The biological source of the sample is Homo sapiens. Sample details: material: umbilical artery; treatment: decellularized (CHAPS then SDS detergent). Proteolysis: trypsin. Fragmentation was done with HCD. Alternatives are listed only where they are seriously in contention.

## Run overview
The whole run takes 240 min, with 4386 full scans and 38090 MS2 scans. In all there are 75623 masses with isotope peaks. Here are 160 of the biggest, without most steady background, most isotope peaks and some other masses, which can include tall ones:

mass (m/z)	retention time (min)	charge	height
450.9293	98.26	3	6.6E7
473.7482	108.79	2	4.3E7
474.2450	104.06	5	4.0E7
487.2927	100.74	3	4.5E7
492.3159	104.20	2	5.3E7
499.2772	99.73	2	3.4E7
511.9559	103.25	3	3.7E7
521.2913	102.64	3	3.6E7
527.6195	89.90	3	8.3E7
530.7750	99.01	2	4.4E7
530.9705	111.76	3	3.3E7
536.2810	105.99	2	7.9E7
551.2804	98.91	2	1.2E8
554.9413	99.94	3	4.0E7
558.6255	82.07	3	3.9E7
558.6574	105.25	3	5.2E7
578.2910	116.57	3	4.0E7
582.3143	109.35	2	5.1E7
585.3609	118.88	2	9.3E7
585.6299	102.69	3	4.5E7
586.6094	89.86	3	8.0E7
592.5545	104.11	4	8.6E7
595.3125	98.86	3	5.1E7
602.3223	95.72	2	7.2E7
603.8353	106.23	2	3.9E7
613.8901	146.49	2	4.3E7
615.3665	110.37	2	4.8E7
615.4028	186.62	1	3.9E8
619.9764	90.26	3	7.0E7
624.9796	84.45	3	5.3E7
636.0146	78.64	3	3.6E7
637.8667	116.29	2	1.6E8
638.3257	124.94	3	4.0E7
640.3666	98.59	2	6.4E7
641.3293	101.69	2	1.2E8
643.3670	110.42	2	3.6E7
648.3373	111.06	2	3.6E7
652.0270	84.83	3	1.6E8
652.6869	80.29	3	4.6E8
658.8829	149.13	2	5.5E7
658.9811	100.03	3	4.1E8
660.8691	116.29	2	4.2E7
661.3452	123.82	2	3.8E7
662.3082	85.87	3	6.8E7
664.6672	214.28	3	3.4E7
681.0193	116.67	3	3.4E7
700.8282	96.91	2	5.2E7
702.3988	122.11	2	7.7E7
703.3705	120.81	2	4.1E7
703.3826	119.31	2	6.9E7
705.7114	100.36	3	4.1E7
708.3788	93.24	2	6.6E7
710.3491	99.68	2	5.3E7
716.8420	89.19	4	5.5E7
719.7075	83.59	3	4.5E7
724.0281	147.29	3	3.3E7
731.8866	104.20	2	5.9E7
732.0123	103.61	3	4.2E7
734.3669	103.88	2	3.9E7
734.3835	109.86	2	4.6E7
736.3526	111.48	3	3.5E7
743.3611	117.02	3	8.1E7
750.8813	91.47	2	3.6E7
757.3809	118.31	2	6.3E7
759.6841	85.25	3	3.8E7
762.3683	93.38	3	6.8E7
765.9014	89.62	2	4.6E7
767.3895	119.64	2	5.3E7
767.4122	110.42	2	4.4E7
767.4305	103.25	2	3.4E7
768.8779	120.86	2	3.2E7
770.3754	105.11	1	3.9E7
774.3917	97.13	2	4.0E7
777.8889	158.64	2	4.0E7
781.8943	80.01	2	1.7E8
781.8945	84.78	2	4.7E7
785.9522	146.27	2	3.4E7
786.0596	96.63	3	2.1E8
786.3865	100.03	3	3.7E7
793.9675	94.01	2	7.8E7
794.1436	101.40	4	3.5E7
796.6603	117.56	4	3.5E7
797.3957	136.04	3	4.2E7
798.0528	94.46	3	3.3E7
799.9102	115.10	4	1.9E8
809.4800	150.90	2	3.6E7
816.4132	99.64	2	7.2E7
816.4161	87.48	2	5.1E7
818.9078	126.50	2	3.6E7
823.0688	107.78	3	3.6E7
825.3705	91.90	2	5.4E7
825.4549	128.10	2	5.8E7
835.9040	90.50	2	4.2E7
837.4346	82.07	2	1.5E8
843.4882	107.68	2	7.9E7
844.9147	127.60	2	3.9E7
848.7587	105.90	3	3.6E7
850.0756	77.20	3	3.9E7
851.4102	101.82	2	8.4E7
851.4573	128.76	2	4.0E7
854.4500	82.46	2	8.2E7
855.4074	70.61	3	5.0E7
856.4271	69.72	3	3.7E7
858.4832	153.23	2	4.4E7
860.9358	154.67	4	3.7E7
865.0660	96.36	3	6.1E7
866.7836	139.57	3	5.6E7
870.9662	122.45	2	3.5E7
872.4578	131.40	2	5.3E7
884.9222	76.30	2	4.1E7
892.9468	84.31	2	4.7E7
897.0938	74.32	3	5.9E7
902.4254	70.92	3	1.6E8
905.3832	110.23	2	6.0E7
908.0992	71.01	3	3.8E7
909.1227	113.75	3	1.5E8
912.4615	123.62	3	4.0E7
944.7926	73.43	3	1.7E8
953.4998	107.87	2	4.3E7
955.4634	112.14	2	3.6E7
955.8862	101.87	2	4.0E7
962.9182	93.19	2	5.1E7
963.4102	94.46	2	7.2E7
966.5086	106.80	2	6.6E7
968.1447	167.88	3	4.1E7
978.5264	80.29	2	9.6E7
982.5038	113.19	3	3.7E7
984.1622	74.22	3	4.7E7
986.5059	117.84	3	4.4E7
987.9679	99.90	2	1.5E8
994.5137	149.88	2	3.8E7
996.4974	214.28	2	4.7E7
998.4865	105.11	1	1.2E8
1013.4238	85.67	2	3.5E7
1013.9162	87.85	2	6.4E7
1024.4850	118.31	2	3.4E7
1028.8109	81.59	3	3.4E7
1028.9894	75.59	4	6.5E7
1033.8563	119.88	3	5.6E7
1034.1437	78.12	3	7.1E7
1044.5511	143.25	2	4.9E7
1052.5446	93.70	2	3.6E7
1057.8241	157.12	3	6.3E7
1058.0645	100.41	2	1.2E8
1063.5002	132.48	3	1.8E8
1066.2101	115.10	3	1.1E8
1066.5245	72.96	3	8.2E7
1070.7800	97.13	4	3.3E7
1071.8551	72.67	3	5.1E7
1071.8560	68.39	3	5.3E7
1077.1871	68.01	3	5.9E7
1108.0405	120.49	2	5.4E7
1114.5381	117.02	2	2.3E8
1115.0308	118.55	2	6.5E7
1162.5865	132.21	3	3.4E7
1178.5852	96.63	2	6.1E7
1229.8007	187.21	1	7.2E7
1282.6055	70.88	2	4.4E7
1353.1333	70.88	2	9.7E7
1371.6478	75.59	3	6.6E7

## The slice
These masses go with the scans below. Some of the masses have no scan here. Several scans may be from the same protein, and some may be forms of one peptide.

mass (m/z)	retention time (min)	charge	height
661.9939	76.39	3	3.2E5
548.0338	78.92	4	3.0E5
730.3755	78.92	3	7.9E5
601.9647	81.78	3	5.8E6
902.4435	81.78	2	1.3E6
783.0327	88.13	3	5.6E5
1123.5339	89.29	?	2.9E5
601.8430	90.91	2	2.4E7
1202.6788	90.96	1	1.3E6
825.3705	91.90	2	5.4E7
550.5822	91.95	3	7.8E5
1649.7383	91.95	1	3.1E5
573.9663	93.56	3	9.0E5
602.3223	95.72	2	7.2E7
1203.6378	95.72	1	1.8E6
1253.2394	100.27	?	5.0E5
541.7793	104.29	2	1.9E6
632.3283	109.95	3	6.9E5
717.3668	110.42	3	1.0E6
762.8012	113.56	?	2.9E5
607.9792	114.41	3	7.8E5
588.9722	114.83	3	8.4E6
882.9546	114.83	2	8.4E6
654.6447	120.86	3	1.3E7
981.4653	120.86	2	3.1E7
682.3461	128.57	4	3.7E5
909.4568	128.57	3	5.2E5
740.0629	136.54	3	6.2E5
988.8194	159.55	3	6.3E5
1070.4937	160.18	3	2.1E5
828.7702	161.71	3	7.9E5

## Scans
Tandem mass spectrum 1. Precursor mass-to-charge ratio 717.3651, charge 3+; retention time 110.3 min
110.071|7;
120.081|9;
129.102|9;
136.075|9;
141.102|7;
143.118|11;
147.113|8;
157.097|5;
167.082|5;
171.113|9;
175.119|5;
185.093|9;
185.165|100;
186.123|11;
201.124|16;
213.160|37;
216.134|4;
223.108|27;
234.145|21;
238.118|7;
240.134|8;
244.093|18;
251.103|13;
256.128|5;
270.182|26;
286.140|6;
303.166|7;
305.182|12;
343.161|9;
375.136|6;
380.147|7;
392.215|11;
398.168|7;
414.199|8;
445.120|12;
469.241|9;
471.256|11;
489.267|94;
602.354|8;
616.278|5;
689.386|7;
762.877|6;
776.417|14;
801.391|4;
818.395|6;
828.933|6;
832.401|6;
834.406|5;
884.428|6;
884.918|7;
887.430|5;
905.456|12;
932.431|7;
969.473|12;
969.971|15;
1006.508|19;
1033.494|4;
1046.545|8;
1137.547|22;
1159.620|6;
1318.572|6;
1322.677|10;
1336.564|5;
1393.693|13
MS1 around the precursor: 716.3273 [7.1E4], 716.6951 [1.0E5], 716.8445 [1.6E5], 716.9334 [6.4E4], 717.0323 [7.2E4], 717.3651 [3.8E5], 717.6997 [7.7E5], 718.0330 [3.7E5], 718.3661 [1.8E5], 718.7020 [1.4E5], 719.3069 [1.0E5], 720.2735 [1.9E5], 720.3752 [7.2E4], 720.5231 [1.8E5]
Peptide: IVGLDQMAK[+57.0215]MTESSLPSASK - 0.90
Source protein: Myosin-11 (MYH11, P35749)
Marked peaks: 185.165: a2; 489.267: y5; 213.160: b2; 270.182: b3; 1137.547: y11; 234.145: y2; 1006.508: y10; 244.093: internal DQ; 201.124: internal SL; 969.971: y18²⁺ isotope; 776.417: y8; 1393.693: y13; 905.456: y9; 305.182: y3; 969.473: y18²⁺; 143.118: internal GL-CO; 471.256: y5-H2O; 392.215: y4; 1322.677: y12; 343.161: internal PSAS; 171.113: internal GL; 129.102: y1-H2O; 185.093: internal PS; 147.113: y1; 414.199: internal GLDQ; 602.354: y6; 238.118: internal PSA-H2O; 689.386: y7; 818.395: y15-NH3²⁺; 286.140: internal GLD; 375.136: internal DQM; 762.877: y14²⁺; 256.128: internal PSA; 167.082: internal PS-H2O; 157.097: internal VG; 216.134: y2-H2O

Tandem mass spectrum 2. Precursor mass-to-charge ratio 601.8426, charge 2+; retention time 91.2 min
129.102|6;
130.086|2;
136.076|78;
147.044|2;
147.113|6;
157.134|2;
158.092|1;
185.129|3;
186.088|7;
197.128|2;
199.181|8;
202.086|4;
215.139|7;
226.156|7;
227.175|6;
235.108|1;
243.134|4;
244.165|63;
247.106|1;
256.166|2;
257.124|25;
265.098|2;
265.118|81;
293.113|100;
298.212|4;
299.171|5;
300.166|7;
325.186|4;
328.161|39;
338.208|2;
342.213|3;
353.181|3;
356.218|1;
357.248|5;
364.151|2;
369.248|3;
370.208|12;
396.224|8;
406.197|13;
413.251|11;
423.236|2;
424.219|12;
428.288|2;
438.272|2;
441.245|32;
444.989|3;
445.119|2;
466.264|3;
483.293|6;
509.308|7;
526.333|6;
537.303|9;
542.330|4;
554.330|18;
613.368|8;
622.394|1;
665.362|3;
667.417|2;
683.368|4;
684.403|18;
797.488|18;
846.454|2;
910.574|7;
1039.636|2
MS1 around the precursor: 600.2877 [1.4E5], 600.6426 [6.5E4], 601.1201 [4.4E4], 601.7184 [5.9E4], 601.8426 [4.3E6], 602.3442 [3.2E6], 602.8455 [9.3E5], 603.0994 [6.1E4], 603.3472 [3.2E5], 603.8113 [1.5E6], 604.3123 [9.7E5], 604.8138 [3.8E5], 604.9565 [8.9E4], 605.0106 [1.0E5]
Peptide: YEILAANAIPK - 0.99
Source protein: Myosin-11 (MYH11, P35749)
Marked peaks: 293.113: b2; 265.118: a2; 136.076: imm Y; 244.165: y2; 328.161: internal AANA; 257.124: internal AAN; 797.488: y8; 684.403: y7; 406.197: b3; 370.208: internal LAAN; 199.181: internal IL-CO; 396.224: internal NAIP; 613.368: y6; 910.574: y9; 186.088: internal AN; 226.156: y2-H2O; 215.139: internal EI-CO; 227.175: internal IL; 147.113: y1; 129.102: y1-H2O; 357.248: y3; 299.171: internal NAI; 542.330: y5; 243.134: internal EI; 298.212: internal ILA; 185.129: internal LA; 369.248: internal ILAA; 428.288: y4; 256.166: internal LAA; 130.086: y1-NH3; 157.134: internal LA-CO; 338.208: internal EIL-H2O; 356.218: internal EIL; 158.092: internal AN-CO

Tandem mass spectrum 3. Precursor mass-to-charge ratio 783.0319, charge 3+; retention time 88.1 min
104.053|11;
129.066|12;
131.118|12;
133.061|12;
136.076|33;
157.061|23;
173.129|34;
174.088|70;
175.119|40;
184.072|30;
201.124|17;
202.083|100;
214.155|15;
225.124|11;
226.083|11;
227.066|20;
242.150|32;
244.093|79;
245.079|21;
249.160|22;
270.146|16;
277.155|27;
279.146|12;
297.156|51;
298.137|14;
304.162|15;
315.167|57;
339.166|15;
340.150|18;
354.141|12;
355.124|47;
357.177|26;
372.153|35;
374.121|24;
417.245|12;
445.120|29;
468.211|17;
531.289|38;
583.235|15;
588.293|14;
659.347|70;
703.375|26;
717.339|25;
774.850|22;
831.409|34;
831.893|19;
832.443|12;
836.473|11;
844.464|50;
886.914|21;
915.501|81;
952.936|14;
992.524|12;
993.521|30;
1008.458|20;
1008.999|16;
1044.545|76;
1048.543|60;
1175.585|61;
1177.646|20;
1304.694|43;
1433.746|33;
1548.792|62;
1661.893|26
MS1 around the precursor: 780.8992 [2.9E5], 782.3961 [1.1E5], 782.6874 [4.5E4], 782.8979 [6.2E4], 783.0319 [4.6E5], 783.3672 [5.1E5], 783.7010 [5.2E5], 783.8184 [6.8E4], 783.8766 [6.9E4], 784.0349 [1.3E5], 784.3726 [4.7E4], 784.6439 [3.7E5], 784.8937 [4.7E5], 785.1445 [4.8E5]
Peptide: NSLQDQLDEEMEAK[+57.0215]QNLER - 0.90
Source protein: Myosin-11 (MYH11, P35749)
Marked peaks: 202.083: b2; 915.501: y7; 244.093: internal QD; 1044.545: y8; 659.347: y5; 174.088: a2; 1175.585: y9; 315.167: b3; 297.156: b3-H2O; 844.464: y6; 175.119: y1; 531.289: y4; 372.153: internal QDQ; 173.129: internal SL-CO; 242.150: internal LQ; 184.072: b2-H2O; 357.177: internal LQD; 717.339: y11²⁺; 374.121: internal DEE; 774.850: y12²⁺; 886.914: y14-NH3²⁺; 245.079: internal DE; 227.066: internal DE-H2O; 1008.458: y16-NH3²⁺; 201.124: internal SL; 304.162: y2; 214.155: internal LQ-CO; 588.293: y9²⁺; 952.936: y15²⁺; 298.137: b3-NH3; 417.245: y3; 104.053: imm M

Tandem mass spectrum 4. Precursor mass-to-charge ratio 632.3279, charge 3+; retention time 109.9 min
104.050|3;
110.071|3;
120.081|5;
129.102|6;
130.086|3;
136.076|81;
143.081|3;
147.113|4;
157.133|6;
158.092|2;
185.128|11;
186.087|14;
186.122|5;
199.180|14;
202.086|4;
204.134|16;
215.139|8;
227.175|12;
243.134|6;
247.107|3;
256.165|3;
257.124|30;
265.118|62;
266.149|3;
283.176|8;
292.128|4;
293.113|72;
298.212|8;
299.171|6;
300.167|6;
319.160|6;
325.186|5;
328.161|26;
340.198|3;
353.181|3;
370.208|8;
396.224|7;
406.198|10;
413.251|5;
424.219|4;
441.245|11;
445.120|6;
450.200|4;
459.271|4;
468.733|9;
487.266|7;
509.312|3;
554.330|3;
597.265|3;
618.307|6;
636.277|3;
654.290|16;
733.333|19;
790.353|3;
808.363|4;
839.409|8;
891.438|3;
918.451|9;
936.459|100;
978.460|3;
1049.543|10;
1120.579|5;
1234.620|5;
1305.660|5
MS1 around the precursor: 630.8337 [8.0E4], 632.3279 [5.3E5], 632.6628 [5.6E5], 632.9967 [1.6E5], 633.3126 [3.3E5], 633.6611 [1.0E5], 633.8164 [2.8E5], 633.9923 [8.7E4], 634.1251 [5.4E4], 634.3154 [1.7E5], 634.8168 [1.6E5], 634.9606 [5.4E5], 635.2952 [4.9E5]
Compared with scan 2, this peptide measures about 692.29 Da heavier. Shared peaks include that scan's b2, b3 and y1. Shifted by that mass: that scan's y2 to 936.459 (y8 here), y3 to 1049.543 (y9 here), y4 to 1120.579 (y10 here), y5 to 1234.620 (y11 here), y6 to 1305.660 (y12 here).
Peptide: YEILAANAIPK[+57.0215]GFMDGK - 0.90
Source protein: Myosin-11 (MYH11, P35749)
Marked peaks: 936.459: y8; 136.076: imm Y; 293.113: b2; 265.118: a2; 257.124: internal AAN; 328.161: internal AANA; 733.333: internal PK[+57.0215]GFMD; 204.134: y2; 654.290: y6; 186.087: internal AN; 199.180: internal IL-CO; 227.175: internal IL; 185.128: internal LA; 406.198: b3; 1049.543: y9; 918.451: y8-H2O; 468.733: y8²⁺; 283.176: internal PK[+57.0215]; 215.139: internal EI-CO; 839.409: y7; 370.208: internal LAAN; 298.212: internal ILA; 487.266: internal PK[+57.0215]GF; 396.224: internal NAIP; 157.133: internal LA-CO; 243.134: internal EI; 299.171: internal NAI; 319.160: y3; 618.307: internal PK[+57.0215]GFM; 129.102: y1-H2O; 1120.579: y10; 120.081: imm F; 1305.660: y12; 186.122: y2-H2O; 1234.620: y11; 450.200: y4; 147.113: y1; 256.165: internal LAA; 597.265: y5; 340.198: internal PK[+57.0215]G; 636.277: y6-H2O; 143.081: internal AA; 130.086: y1-NH3; 158.092: internal AN-CO

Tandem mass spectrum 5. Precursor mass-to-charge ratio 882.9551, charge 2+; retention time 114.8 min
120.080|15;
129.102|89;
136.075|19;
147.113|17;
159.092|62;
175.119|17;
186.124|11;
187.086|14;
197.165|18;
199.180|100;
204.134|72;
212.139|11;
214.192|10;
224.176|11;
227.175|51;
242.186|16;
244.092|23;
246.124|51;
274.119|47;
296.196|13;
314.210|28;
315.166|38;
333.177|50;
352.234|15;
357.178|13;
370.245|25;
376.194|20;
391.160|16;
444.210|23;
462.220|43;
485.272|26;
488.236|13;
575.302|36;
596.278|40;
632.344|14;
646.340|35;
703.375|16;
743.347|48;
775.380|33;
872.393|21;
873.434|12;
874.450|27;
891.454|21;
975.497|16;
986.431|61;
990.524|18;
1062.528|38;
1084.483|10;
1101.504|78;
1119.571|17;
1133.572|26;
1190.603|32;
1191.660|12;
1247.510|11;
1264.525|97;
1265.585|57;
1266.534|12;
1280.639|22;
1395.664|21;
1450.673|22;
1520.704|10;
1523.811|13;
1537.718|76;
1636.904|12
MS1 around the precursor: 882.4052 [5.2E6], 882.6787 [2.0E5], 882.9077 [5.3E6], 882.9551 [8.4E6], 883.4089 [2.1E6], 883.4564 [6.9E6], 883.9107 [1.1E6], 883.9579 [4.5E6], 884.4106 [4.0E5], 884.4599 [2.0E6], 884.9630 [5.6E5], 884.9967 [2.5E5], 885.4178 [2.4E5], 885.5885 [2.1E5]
Peptide: KLQDFASTVEALEEGK - 0.99
Source protein: Myosin-11 (MYH11, P35749)
Marked peaks: 129.102: y1-H2O; 204.134: y2; 333.177: y3; 462.220: y4; 315.166: y3-H2O; 1062.528: y10; 575.302: y5; 646.340: y6; 775.380: y7; 1190.603: b11; 874.450: y8; 1133.572: y11; 485.272: b4; 370.245: b3; 444.210: y4-H2O; 1280.639: y12; 1395.664: y13; 891.454: b8; 990.524: b9; 1119.571: b10; 147.113: y1; 975.497: y9; 703.375: b6; 391.160: internal QDF; 242.186: b2; 352.234: b3-H2O; 120.080: imm F; 632.344: b5; 357.178: internal LQD; 224.176: b2-H2O; 186.124: y2-H2O; 214.192: a2
Likely co-fragmented peptide: LISWYDNEFGYSNR/2 at m/z 882.40, with 175.119: y1; 227.175: b2; 314.210: b3; 376.194: y3; 596.278: y5; 743.347: y6; 872.393: y7; 986.431: y8; 1264.525: y10

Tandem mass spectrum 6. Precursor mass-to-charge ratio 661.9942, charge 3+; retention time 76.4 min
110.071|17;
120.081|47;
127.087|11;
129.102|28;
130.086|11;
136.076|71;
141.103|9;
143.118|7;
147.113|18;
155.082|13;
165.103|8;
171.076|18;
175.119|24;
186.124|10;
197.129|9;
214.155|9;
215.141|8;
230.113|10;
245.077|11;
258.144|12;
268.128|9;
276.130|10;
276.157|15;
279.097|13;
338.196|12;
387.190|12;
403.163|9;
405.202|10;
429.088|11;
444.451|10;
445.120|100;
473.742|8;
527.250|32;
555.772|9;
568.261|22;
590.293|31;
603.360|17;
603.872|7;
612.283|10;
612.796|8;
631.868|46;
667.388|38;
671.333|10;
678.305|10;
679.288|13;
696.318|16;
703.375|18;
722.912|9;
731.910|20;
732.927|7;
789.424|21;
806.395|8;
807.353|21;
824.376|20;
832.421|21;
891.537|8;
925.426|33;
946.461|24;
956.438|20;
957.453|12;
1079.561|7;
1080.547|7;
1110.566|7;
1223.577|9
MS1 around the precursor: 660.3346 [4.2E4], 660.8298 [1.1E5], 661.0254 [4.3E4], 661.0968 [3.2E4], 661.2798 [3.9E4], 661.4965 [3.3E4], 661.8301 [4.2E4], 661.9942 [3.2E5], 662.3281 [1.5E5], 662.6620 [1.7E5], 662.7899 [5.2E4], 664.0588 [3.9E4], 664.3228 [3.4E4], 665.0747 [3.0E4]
Peptide: FQK[+57.0215]EIENLTQQYEEK - 0.70
Source protein: Myosin-11 (MYH11, P35749), if the peptide is right
Marked peaks: 136.076: imm Y; 120.081: imm F; 925.426: y7; 590.293: b4; 129.102: y1-H2O; 946.461: b7; 568.261: y4; 832.421: b6; 807.353: y6-NH3; 824.376: y6; 147.113: y1; 703.375: b5; 696.318: y5; 276.157: y2; 679.288: y5-NH3; 258.144: y2-H2O; 387.190: y3-H2O; 130.086: y1-NH3; 405.202: y3; 276.130: b2; 230.113: internal TQ; 678.305: y5-H2O; 197.129: internal LT-H2O; 215.141: internal LT

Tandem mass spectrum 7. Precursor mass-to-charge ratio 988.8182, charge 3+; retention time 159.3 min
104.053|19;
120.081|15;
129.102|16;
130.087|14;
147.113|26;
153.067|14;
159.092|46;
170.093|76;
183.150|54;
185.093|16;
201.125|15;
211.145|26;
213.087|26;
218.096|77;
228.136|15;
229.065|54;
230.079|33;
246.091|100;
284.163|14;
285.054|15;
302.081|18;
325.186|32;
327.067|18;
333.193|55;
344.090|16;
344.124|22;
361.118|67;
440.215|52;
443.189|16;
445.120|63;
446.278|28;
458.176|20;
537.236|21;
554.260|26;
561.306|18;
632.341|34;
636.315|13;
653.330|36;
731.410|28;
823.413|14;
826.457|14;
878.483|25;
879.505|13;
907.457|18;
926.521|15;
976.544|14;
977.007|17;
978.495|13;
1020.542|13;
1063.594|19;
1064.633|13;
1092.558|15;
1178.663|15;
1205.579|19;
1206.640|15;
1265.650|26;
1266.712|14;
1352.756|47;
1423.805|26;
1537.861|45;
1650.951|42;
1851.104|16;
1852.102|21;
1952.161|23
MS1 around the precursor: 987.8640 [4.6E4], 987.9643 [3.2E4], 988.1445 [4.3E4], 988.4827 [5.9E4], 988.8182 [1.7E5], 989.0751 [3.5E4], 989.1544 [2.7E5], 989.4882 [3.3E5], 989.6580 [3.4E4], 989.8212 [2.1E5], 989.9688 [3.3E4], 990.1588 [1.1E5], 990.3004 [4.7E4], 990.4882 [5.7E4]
Peptide: NMDPLNDNVTSLLNASSDK[+57.0215]FVADLWK - 0.90
Source protein: Myosin-11 (MYH11, P35749)
Marked peaks: 246.091: b2; 218.096: a2; 361.118: b3; 333.193: y2; 183.150: internal PL-CO; 229.065: b2-NH3; 440.215: internal DPLN; 159.092: imm W; 653.330: internal PLNDNV; 632.341: y5; 230.079: internal ND; 325.186: internal PLN; 731.410: y6; 446.278: y3; 213.087: internal DP; 554.260: internal PLNDN; 147.113: y1; 211.145: internal PL; 1265.650: y10; 878.483: y7; 344.124: internal MDP; 458.176: b4; 1063.594: y8; 104.053: imm M; 561.306: y4; 443.189: internal NDNV; 185.093: internal DP-CO; 129.102: y1-H2O; 344.090: b3-NH3; 120.081: imm F; 201.125: internal VT; 228.136: internal LN; 130.087: y1-NH3

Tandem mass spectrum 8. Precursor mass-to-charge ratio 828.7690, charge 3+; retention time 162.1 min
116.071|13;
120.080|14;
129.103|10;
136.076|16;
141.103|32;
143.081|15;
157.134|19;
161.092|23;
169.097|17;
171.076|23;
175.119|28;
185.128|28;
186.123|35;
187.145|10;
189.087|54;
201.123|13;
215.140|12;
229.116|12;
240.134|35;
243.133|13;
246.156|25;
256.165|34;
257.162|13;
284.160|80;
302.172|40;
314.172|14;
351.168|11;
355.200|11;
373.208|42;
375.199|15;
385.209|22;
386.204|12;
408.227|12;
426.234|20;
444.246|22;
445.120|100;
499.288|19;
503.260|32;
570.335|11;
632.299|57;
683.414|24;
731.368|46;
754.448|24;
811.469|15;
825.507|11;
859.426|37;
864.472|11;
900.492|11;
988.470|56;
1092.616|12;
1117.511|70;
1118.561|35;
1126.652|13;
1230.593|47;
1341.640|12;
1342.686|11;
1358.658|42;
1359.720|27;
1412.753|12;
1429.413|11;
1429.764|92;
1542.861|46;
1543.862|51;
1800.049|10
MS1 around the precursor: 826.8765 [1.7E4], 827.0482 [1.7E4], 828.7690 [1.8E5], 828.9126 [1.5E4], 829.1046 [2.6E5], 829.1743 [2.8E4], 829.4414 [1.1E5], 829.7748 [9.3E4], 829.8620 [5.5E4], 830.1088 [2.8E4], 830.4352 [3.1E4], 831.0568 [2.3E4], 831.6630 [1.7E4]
Peptide: STIAALEAK[+57.0215]IAQLEEQVEQEAR - 0.70
Source protein: Myosin-11 (MYH11, P35749), if the peptide is right
Marked peaks: 284.160: b3-H2O; 1117.511: y9; 632.299: y5; 988.470: y8; 189.087: b2; 1230.593: y10; 731.368: y6; 1358.658: y11; 373.208: b4; 302.172: b3; 859.426: y7; 256.165: internal IAA; 503.260: y4; 185.128: internal IA; 175.119: y1; 246.156: y2; 161.092: a2; 171.076: b2-H2O; 444.246: b5; 385.209: internal AALE; 426.234: b5-H2O; 157.134: internal IA-CO; 499.288: internal LEAK[+57.0215]; 143.081: internal AA; 375.199: y3; 314.172: internal ALE; 257.162: internal AK[+57.0215]; 1126.652: b11; 243.133: internal LE; 201.123: internal VE-CO; 1341.640: y11-NH3; 229.116: internal VE; 386.204: internal EAK[+57.0215]; 215.140: internal TI; 355.200: b4-H2O; 187.145: internal TI-CO

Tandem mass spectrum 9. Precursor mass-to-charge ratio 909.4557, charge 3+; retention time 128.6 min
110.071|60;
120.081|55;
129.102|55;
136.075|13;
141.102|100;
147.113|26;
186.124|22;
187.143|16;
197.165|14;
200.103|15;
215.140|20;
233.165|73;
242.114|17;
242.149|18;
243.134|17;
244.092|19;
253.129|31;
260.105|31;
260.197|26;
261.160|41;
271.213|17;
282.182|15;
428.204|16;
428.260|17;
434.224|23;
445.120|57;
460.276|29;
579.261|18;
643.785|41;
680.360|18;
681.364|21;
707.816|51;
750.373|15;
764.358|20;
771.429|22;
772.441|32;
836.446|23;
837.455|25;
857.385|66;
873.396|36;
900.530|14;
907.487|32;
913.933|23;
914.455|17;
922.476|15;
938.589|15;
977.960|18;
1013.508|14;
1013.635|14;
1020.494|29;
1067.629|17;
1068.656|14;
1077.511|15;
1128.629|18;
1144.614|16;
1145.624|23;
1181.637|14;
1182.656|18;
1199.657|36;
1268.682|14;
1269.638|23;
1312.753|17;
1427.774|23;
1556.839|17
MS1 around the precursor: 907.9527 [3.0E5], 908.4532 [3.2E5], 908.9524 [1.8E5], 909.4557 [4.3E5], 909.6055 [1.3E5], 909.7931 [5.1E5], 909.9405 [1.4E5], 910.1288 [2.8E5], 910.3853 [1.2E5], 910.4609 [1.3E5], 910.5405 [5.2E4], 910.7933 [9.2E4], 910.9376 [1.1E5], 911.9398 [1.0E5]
Peptide: K[+57.0215]LEGDASDFHEQIADLQAQIAELK - 0.70
Source protein: Myosin-11 (MYH11, P35749), if the peptide is right
Marked peaks: 141.102: b2-H2O²⁺; 857.385: b15²⁺; 110.071: imm H; 120.081: imm F; 129.102: y1-H2O; 707.816: b12²⁺; 643.785: b11²⁺; 873.396: b8; 1199.657: y11; 772.441: y7; 460.276: y4; 147.113: y1; 260.197: y2; 913.933: b16²⁺; 764.358: b13²⁺; 244.092: internal GDA; 242.149: internal QI; 977.960: b17²⁺; 1182.656: y11-NH3; 579.261: b10²⁺; 1128.629: y10; 428.260: b3; 271.213: a2; 243.134: b4²⁺; 1312.753: y12; 428.204: b8-H2O²⁺; 1077.511: b19²⁺; 282.182: b2-NH3; 200.103: internal QA; 900.530: y8; 1181.637: y11-H2O

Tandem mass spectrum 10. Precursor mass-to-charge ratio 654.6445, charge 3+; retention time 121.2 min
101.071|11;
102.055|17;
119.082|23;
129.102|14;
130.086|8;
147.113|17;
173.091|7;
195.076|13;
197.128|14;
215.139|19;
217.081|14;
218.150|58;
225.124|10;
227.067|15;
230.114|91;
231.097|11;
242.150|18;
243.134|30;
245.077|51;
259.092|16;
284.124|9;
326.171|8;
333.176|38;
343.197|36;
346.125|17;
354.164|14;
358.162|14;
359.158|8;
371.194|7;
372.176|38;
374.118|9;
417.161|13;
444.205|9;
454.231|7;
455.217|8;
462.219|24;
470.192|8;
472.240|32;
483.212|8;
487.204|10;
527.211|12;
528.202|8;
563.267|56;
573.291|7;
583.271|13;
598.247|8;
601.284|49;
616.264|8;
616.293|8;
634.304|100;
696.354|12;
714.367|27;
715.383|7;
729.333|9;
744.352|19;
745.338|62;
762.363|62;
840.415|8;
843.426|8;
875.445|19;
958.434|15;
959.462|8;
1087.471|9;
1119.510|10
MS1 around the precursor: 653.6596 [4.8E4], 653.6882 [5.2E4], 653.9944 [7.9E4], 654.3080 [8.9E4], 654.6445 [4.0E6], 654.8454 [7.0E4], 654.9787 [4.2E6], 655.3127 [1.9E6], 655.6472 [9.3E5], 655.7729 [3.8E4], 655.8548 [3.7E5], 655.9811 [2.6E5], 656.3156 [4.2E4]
Peptide: TQLEELEDELQATEDAK - 0.99
Source protein: Myosin-11 (MYH11, P35749) (or a close relative)
Marked peaks: 634.304: y6; 230.114: b2; 745.338: y7-NH3; 762.363: y7; 218.150: y2; 563.267: y5; 245.077: internal ED; 601.284: b5; 372.176: internal LEE; 333.176: y3; 343.197: b3; 472.240: b4; 243.134: internal LE; 714.367: b6; 462.219: y4; 215.139: internal LE-CO; 744.352: y7-H2O; 875.445: y8; 242.150: internal QL; 147.113: y1; 102.055: imm E; 346.125: internal TED; 259.092: internal EE; 958.434: b8; 227.067: internal ED-H2O; 129.102: y1-H2O; 354.164: internal LEE-H2O; 217.081: internal ED-CO; 358.162: internal LED; 417.161: internal ATED; 583.271: b5-H2O; 696.354: b6-H2O; 101.071: imm Q; 231.097: internal TE; 1119.510: y10; 225.124: internal LE-H2O; 487.204: internal ELED; 374.118: internal EDE; 444.205: y4-H2O; 1087.471: b9; 455.217: b4-NH3; 616.264: y11-NH3²⁺; 326.171: b3-NH3; 616.293: y6-H2O; 130.086: y1-NH3; 371.194: internal QLE; 173.091: internal AT; 573.291: a5; 454.231: b4-H2O

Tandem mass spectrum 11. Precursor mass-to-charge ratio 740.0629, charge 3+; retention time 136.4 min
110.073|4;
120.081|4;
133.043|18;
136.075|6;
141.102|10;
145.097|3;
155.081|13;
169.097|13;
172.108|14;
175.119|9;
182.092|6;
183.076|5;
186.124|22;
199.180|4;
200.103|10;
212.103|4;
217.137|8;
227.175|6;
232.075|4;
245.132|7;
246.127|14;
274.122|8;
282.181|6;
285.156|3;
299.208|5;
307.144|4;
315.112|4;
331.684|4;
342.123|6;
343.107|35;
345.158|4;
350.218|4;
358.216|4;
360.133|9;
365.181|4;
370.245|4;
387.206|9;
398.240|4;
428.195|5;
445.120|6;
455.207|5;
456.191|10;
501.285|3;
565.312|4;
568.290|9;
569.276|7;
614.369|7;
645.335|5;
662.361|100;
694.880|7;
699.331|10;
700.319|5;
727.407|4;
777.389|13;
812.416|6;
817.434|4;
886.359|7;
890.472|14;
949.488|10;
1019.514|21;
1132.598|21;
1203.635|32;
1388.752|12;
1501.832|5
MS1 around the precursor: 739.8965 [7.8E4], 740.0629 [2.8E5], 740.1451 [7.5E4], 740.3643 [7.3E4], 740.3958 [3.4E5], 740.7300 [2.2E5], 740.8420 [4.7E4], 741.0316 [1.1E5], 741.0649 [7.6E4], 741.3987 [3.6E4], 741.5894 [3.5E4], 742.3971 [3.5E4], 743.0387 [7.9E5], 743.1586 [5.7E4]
Peptide: QAC[+57.0215]ILMIK[+57.0215]ALELDPNLYR - 0.90
Source protein: Myosin-11 (MYH11, P35749)
Marked peaks: 662.361: y5; 343.107: b3-NH3; 1203.635: y10; 1019.514: y8; 1132.598: y9; 133.043: imm C(cam); 246.127: internal C[+57.0215]I-CO; 890.472: y7; 172.108: a2; 777.389: y6; 1388.752: y11; 200.103: b2; 456.191: b4-NH3; 699.331: b6-H2O; 360.133: b3; 387.206: internal C[+57.0215]IL; 175.119: y1; 568.290: b5-H2O; 274.122: internal C[+57.0215]I; 217.137: internal LM-CO; 694.880: y11²⁺; 569.276: b5-NH3; 245.132: internal LM; 136.075: imm Y; 182.092: b2-H2O; 342.123: b3-H2O; 227.175: internal IL; 812.416: b7-H2O; 183.076: b2-NH3; 645.335: y5-NH3; 1501.832: y12; 455.207: b4-H2O; 299.208: internal IK[+57.0215]; 700.319: b6-NH3; 331.684: y5²⁺; 345.158: internal AC[+57.0215]I; 232.075: internal AC[+57.0215]; 370.245: internal IK[+57.0215]A; 358.216: internal ILM; 212.103: internal PN; 199.180: internal IL-CO; 565.312: y4; 501.285: internal MIK[+57.0215]A

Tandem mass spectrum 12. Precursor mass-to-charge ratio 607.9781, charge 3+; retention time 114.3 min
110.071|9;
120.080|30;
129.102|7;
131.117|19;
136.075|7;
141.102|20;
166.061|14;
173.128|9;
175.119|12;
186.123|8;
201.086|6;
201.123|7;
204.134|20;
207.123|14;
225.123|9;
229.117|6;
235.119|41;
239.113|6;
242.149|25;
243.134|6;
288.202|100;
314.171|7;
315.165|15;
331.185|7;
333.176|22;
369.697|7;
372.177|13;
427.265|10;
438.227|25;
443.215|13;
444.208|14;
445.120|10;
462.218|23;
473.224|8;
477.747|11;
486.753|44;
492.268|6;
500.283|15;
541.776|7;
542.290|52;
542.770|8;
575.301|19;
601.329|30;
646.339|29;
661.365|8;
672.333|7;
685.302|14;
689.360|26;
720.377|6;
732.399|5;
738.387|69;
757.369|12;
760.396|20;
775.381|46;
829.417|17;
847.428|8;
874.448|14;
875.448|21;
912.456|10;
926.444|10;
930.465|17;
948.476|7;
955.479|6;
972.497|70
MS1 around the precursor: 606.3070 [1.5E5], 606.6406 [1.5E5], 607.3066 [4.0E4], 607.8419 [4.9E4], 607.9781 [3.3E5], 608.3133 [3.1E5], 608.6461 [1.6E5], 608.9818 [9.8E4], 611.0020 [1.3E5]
Relative to scan 5, the neutral mass is about 57.02 Da heavier. Shared peaks include that scan's y2, y3, y4, y5, y6, y7 and y8. Shifted by that mass: scan 5's b3 to 427.265, b4 to 542.290, b5 to 689.360, b6 to 760.396, b8 to 948.476.
Peptide: K[+57.0215]LQDFASTVEALEEGK - 0.75
Source protein: Myosin-11 (MYH11, P35749), if the peptide is right
Marked peaks: 542.290: b4; 775.381: y7; 120.080: imm F; 646.339: y6; 689.360: b5; 462.218: y4; 333.176: y3; 204.134: y2; 141.102: b2-H2O²⁺; 760.396: b6; 575.301: y5; 930.465: b8-H2O; 829.417: b7-H2O; 315.165: y3-H2O; 444.208: y4-H2O; 874.448: y8; 372.177: internal LEE; 443.215: internal EALE; 757.369: y7-H2O; 427.265: b3; 186.123: y2-H2O; 661.365: a5; 847.428: b7; 948.476: b8; 314.171: internal EAL; 672.333: b5-NH3; 129.102: y1-H2O; 732.399: a6

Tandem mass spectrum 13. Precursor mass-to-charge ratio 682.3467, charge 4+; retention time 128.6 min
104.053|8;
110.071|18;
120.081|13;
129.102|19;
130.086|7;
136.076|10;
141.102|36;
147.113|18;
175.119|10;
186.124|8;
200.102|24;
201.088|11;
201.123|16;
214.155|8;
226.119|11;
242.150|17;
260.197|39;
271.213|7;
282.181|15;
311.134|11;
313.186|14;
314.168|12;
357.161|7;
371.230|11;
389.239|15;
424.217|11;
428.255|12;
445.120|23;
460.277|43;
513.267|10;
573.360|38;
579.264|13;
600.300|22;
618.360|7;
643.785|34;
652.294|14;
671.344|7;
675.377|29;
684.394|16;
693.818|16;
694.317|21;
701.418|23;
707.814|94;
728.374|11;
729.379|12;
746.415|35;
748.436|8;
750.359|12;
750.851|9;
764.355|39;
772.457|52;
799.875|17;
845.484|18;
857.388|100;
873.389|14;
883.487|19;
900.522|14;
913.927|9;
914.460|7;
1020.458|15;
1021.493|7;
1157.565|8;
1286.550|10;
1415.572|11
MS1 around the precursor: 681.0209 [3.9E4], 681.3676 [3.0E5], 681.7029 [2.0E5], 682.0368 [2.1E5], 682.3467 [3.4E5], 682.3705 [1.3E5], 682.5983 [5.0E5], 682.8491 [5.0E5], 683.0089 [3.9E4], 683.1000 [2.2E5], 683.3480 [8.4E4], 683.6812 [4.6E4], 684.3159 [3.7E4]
Peptide: K[+57.0215]LEGDASDFHEQIADLQAQIAELK - 0.75
Source protein: Myosin-11 (MYH11, P35749), if the peptide is right
Marked peaks: 857.388: b15²⁺; 707.814: b12²⁺; 772.457: y7; 460.277: y4; 764.355: b13²⁺; 260.197: y2; 573.360: y5; 141.102: b2-H2O²⁺; 643.785: b11²⁺; 200.102: internal QA; 701.418: y6; 600.300: b5; 129.102: y1-H2O; 883.487: y8-NH3; 147.113: y1; 110.071: imm H; 242.150: internal QI; 799.875: b14²⁺; 684.394: y6-NH3; 1020.458: b9; 282.181: b2-NH3; 389.239: y3; 313.186: internal QIA; 873.389: b8; 900.522: y8; 579.264: b10²⁺; 120.081: imm F; 314.168: internal IAE; 428.255: b3; 371.230: y3-H2O; 201.088: internal AE; 1286.550: b11; 913.927: b16²⁺; 214.155: internal QI-CO; 271.213: a2; 130.086: y1-NH3

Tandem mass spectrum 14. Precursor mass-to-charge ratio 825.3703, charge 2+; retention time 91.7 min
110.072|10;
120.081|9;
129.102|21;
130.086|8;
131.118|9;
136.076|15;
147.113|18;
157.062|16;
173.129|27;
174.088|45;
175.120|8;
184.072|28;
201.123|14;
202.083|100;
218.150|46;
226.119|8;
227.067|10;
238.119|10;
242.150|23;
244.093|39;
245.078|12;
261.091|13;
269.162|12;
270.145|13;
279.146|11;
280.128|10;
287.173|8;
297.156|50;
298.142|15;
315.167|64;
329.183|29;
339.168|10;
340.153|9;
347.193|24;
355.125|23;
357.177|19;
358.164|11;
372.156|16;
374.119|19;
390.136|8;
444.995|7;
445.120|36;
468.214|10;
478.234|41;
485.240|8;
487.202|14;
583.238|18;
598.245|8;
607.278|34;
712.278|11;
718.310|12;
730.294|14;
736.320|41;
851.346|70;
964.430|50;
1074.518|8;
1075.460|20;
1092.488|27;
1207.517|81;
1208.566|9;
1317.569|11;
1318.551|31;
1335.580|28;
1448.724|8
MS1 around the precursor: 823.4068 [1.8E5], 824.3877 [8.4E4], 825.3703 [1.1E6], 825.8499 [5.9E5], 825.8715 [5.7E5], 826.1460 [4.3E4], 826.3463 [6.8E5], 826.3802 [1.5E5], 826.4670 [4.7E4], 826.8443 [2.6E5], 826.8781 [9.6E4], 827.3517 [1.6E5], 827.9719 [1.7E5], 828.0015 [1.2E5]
Compared with scan 3, this peptide measures about 697.35 Da lighter. The peaks in common include scan 3's b2 and b3. Shifted by that mass: that scan's y6 to 147.113 (y1 here), y7 to 218.150 (y2 here), y8 to 347.193 (y3 here), y9 to 478.234 (y4 here).
Peptide: NSLQDQLDEEMEAK - 0.99
Source protein: Myosin-11 (MYH11, P35749)
Marked peaks: 202.083: b2; 1207.517: y10; 851.346: y7; 315.167: b3; 964.430: y8; 297.156: b3-H2O; 218.150: y2; 174.088: a2; 478.234: y4; 736.320: y6; 244.093: internal QD; 607.278: y5; 1318.551: y11-NH3; 329.183: y3-H2O; 184.072: b2-H2O; 1335.580: y11; 1092.488: y9; 347.193: y3; 242.150: internal LQ; 129.102: y1-H2O; 1075.460: y9-NH3; 374.119: internal DEE; 357.177: internal LQD; 147.113: y1; 372.156: internal QDQ; 298.142: b3-NH3; 487.202: internal LDEE; 201.123: y2-NH3; 261.091: internal EM; 245.078: internal DE; 718.310: y6-H2O; 1317.569: y11-H2O; 358.164: internal LDE; 227.067: internal DE-H2O; 340.153: internal LDE-H2O; 485.240: internal LQDQ; 130.086: y1-NH3; 287.173: a3; 390.136: internal EEM

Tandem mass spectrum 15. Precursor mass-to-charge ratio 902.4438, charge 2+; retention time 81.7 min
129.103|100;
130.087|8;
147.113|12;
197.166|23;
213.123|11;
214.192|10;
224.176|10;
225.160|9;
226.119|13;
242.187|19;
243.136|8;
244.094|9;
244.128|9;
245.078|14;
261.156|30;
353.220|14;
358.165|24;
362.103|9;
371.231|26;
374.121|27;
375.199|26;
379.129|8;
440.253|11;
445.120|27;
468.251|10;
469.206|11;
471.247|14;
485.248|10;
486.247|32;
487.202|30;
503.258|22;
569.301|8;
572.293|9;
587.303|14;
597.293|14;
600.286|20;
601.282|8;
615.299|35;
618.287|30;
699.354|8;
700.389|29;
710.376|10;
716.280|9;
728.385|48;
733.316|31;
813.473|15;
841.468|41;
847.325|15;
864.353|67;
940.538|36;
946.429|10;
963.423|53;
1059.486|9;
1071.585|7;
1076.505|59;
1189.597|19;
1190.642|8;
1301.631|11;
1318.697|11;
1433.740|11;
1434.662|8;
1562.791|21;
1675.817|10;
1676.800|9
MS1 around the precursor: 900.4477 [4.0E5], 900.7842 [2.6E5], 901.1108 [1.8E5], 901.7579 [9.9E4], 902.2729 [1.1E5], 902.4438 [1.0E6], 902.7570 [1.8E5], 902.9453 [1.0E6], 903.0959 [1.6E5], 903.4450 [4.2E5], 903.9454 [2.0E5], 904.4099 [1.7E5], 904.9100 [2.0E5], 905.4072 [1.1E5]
Peptide: KLEDEILVMDDQNNK - 0.99
Source protein: Myosin-11 (MYH11, P35749)
Marked peaks: 129.103: y1-H2O; 864.353: y7; 1076.505: y9; 963.423: y8; 728.385: b6; 841.468: b7; 940.538: b8; 615.299: b5; 733.316: y6; 618.287: y5; 261.156: y2; 487.202: internal LEDE; 700.389: a6; 374.121: internal EDE; 371.231: b3; 375.199: y3; 358.165: internal LED; 503.258: y4; 242.187: b2; 1189.597: y10; 847.325: y7-NH3; 813.473: a7; 245.078: internal ED; 471.247: internal DEIL; 587.303: a5; 597.293: b5-H2O; 353.220: b3-H2O; 147.113: y1; 1301.631: b11; 485.248: y4-H2O; 468.251: b4-H2O; 710.376: b6-H2O; 214.192: a2; 224.176: b2-H2O; 1059.486: y9-NH3; 225.160: b2-NH3; 362.103: internal MDD; 244.128: y2-NH3; 716.280: y6-NH3; 244.094: internal DQ; 243.136: internal LE; 130.087: y1-NH3; 1071.585: b9

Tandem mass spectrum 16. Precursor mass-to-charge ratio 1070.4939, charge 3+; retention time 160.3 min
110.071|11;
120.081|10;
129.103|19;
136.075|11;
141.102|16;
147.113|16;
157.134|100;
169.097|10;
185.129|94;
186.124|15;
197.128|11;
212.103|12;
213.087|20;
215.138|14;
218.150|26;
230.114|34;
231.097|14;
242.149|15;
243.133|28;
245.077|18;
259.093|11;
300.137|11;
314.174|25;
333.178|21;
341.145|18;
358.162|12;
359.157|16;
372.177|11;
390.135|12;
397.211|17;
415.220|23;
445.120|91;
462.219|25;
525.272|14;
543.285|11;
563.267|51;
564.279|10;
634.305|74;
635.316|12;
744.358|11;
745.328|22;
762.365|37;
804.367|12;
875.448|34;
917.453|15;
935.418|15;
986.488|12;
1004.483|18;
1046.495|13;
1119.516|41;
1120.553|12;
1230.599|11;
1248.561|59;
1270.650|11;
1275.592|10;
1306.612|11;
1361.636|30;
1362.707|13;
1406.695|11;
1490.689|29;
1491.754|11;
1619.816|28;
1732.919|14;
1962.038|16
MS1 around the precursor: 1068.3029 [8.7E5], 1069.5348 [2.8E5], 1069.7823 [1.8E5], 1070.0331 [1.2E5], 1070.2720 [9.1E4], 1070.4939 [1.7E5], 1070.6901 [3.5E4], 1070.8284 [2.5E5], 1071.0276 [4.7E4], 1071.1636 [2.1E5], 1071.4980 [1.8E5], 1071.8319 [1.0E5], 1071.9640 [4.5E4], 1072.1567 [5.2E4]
Relative to scan 10, the neutral mass is about 1247.55 Da heavier. Shared peaks include that scan's y2, y3, y4, y5, y6, y7, y8 and y10.
Peptide: ALETQMEEMK[+57.0215]TQLEELEDELQATEDAK - 0.60
Source protein: Myosin-11 (MYH11, P35749), if the peptide is right
Marked peaks: 157.134: a2; 185.129: b2; 634.305: y6; 1248.561: b10; 563.267: y5; 1119.516: y10; 762.365: y7; 875.448: y8; 230.114: internal TQ; 1361.636: y12; 1490.689: y13; 243.133: internal LE; 218.150: y2; 462.219: y4; 314.174: b3; 415.220: b4; 333.178: y3; 213.087: internal ET-H2O; 129.103: y1-H2O; 341.145: internal ETQ-H2O; 1004.483: y9; 245.077: internal ED; 397.211: b4-H2O; 359.157: internal ETQ; 147.113: y1; 242.149: internal QL; 231.097: internal ET; 215.138: internal LE-CO; 525.272: b5-H2O; 986.488: y9-H2O; 635.316: y6 isotope; 358.162: internal LED; 390.135: internal MEE; 212.103: internal TQ-H2O; 543.285: b5; 372.177: internal LEE; 744.358: y7-H2O; 259.093: internal EE; 564.279: y5 isotope

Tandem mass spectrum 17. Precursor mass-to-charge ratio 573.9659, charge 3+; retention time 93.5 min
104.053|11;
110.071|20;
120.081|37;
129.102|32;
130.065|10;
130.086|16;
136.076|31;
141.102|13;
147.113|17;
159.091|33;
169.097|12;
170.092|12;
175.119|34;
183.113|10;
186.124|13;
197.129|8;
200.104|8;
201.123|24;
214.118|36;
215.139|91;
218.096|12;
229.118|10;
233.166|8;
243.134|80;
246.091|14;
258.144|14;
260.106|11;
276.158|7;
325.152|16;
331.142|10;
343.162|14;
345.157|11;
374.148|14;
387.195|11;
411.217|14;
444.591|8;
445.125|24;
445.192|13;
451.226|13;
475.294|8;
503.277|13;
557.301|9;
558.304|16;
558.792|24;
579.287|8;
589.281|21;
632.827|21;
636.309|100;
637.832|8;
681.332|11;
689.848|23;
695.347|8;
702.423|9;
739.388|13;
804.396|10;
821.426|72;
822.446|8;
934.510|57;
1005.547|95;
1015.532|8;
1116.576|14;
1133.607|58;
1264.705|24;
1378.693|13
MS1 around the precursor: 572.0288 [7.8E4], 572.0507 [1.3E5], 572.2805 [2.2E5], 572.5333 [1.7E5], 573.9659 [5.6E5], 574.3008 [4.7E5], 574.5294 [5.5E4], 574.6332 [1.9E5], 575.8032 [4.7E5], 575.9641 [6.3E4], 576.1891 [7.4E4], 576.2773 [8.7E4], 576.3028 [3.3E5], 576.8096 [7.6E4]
Peptide: LEVNMQALK[+57.0215]GQFER - 0.90
Source protein: Myosin-11 (MYH11, P35749)
Marked peaks: 636.309: y5; 1005.547: y8; 215.139: a2; 243.134: b2; 821.426: y6; 1133.607: y9; 934.510: y7; 120.081: imm F; 214.118: internal VN; 175.119: y1; 558.792: y9-NH3²⁺; 201.123: internal EV-CO; 689.848: y11²⁺; 632.827: y10²⁺; 558.304: y9-H2O²⁺; 325.152: internal EVN-H2O; 1116.576: y9-NH3; 374.148: internal NMQ; 411.217: y6²⁺; 343.162: internal EVN; 246.091: internal NM; 186.124: internal VN-CO; 451.226: y3; 739.388: y12²⁺; 503.277: y8²⁺; 445.192: internal NMQA; 1378.693: y11; 218.096: internal NM-CO; 345.157: internal VNM; 260.106: internal MQ; 104.053: imm M; 681.332: y11-NH3²⁺; 229.118: internal EV; 804.396: y6-NH3; 331.142: internal MQA; 579.287: y4; 200.104: internal QA

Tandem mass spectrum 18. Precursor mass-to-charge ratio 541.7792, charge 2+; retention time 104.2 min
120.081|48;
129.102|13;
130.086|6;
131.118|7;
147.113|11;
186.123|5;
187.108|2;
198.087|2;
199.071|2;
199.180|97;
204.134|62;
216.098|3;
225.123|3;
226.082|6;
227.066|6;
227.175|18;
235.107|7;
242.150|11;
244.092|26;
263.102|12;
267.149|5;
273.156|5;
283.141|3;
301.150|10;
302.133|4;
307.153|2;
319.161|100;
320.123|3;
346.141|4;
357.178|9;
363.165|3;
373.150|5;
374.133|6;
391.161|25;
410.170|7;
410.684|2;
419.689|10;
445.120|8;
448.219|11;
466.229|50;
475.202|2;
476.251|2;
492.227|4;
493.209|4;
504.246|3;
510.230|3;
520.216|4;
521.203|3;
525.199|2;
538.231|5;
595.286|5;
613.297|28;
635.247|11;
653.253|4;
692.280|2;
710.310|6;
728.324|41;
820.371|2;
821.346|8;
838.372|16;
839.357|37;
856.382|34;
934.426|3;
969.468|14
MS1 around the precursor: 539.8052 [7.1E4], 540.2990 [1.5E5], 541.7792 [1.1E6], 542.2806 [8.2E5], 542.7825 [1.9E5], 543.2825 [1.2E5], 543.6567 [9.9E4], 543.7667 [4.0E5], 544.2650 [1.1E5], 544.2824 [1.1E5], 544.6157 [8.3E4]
Peptide: none found

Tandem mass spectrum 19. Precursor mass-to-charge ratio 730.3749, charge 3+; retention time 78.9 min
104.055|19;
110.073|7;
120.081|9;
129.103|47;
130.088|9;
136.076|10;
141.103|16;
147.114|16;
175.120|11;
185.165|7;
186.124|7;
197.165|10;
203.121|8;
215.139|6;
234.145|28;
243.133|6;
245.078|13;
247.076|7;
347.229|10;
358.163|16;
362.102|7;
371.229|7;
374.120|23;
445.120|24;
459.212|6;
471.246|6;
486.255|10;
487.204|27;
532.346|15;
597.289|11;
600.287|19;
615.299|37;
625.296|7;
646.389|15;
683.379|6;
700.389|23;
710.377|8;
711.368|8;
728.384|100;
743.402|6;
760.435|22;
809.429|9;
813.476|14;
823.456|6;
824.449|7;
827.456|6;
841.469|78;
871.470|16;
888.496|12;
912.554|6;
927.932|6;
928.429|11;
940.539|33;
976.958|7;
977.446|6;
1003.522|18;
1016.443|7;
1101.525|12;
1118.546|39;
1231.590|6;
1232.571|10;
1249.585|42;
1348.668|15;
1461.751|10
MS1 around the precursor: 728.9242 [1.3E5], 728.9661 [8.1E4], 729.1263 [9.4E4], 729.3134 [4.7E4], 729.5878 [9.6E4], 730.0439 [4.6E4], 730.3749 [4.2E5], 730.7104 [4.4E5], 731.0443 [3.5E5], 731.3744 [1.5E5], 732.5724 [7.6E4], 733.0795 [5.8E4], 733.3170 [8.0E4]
Compared with scan 15, this peptide measures about 385.23 Da heavier. Shared peaks include that scan's b3, b5, b6, b7, b8 and y1. Shifted by that mass: that scan's y2 to 646.389 (y5 here), y3 to 760.435 (y6 here), y4 to 888.496 (y7 here), y5 to 1003.522 (y8 here), y6 to 1118.546 (y9 here).
Peptide: KLEDEILVMDDQNNK[+57.0215]LSK - 0.90
Source protein: Myosin-11 (MYH11, P35749)
Marked peaks: 728.384: b6; 841.469: b7; 129.103: y1-H2O; 1249.585: y10; 1118.546: y9; 615.299: b5; 940.539: b8; 234.145: y2; 487.204: internal LEDE; 374.120: internal EDE; 700.389: a6; 760.435: y6; 104.055: imm M; 1003.522: y8; 871.470: y7-NH3; 147.114: y1; 358.163: internal LED; 646.389: y5; 1348.668: y11; 532.346: y4; 813.476: a7; 245.078: internal ED; 1101.525: y9-NH3; 888.496: y7; 597.289: b5-H2O; 347.229: y3; 486.255: b4; 1461.751: y12; 1232.571: y10-NH3; 130.088: y1-NH3; 710.377: b6-H2O; 824.449: b7-NH3; 371.229: b3; 625.296: y10²⁺; 362.102: internal MDD; 247.076: internal MD; 215.139: internal LE-CO; 243.133: internal LE; 471.246: internal DEIL; 743.402: y6-NH3; 1231.590: y10-H2O; 823.456: b7-H2O; 912.554: a8

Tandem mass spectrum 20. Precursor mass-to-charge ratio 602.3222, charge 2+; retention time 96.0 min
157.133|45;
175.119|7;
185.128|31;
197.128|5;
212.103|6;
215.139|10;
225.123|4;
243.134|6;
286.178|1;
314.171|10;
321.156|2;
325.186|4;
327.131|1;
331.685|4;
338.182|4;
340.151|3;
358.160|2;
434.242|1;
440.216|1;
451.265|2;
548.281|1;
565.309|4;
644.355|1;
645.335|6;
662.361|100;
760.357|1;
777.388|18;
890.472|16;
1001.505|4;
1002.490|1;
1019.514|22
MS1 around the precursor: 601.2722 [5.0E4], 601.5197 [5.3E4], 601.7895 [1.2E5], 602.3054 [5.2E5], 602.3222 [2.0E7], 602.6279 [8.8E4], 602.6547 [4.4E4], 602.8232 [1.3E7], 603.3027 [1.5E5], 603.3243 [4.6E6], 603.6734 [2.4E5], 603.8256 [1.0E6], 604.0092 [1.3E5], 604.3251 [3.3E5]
Compared with scan 11, this peptide measures about 1014.54 Da lighter. Recurring here: that scan's y1, y4, y5, y5²⁺, y6, y7 and y8.
Peptide: ALELDPNLYR - 0.99
Source protein: Myosin-11 (MYH11, P35749) (or a close relative)
Marked peaks: 662.361: y5; 157.133: a2; 185.128: b2; 1019.514: y8; 777.388: y6; 890.472: y7; 314.171: b3; 215.139: internal LE-CO; 175.119: y1; 212.103: internal PN; 243.134: internal LE; 645.335: y5-NH3; 338.182: y2; 565.309: y4; 325.186: internal PNL; 331.685: y5²⁺; 1001.505: y8-H2O; 225.123: internal LE-H2O; 340.151: internal ELD-H2O; 451.265: y3; 321.156: y2-NH3; 358.160: internal ELD; 548.281: y4-NH3; 327.131: internal DPN; 1002.490: y8-NH3; 760.357: y6-NH3; 440.216: internal LDPN; 434.242: y3-NH3; 286.178: a3

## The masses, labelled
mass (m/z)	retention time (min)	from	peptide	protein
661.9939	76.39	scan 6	FQK[+57.0215]EIENLTQQYEEK (uncertain)	MYH11, if the peptide is right
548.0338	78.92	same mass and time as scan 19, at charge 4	KLEDEILVMDDQNNK[+57.0215]LSK	MYH11
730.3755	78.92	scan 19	KLEDEILVMDDQNNK[+57.0215]LSK	MYH11
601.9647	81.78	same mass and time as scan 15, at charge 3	KLEDEILVMDDQNNK	MYH11
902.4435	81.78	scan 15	KLEDEILVMDDQNNK	MYH11
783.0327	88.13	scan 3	NSLQDQLDEEMEAK[+57.0215]QNLER	MYH11
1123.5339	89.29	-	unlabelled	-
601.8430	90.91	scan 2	YEILAANAIPK	MYH11
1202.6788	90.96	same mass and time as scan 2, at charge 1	YEILAANAIPK	MYH11
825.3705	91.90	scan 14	NSLQDQLDEEMEAK	MYH11
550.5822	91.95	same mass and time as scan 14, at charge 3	NSLQDQLDEEMEAK	MYH11
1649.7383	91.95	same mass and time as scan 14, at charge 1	NSLQDQLDEEMEAK	MYH11
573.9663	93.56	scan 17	LEVNMQALK[+57.0215]GQFER	MYH11
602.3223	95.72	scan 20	ALELDPNLYR	MYH11 (or a close relative)
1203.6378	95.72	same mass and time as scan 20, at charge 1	ALELDPNLYR	MYH11 (or a close relative)
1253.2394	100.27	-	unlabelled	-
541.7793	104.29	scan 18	unlabelled	-
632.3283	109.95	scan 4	YEILAANAIPK[+57.0215]GFMDGK	MYH11
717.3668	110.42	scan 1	IVGLDQMAK[+57.0215]MTESSLPSASK	MYH11
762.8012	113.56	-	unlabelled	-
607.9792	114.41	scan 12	K[+57.0215]LQDFASTVEALEEGK (uncertain)	MYH11, if the peptide is right
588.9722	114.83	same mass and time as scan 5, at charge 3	KLQDFASTVEALEEGK	MYH11
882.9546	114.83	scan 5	KLQDFASTVEALEEGK	MYH11
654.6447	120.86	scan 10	TQLEELEDELQATEDAK	MYH11 (or a close relative)
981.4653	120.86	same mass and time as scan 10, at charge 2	TQLEELEDELQATEDAK	MYH11 (or a close relative)
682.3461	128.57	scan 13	K[+57.0215]LEGDASDFHEQIADLQAQIAELK (uncertain)	MYH11, if the peptide is right
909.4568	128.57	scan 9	K[+57.0215]LEGDASDFHEQIADLQAQIAELK (uncertain)	MYH11, if the peptide is right
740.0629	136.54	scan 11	QAC[+57.0215]ILMIK[+57.0215]ALELDPNLYR	MYH11
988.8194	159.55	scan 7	NMDPLNDNVTSLLNASSDK[+57.0215]FVADLWK	MYH11
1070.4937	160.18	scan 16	ALETQMEEMK[+57.0215]TQLEELEDELQATEDAK (uncertain)	MYH11, if the peptide is right
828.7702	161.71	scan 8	STIAALEAK[+57.0215]IAQLEEQVEQEAR (uncertain)	MYH11, if the peptide is right

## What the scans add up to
- Scans 1, 2, 3, 4, 5, 7, 10, 11, 14, 15, 17, 19 and 20: 13 peptides of Myosin-11 (MYH11, P35749). These scans cover residues 595-620, 625-644, 728-762, 982-999, 1346-1364, 1379-1394, 1546-1562 and 1565-1578 of its 1972 residues. 2 of the peptides could also come from a close relative. Scans 6, 8, 9, 12, 13 and 16 may belong here too.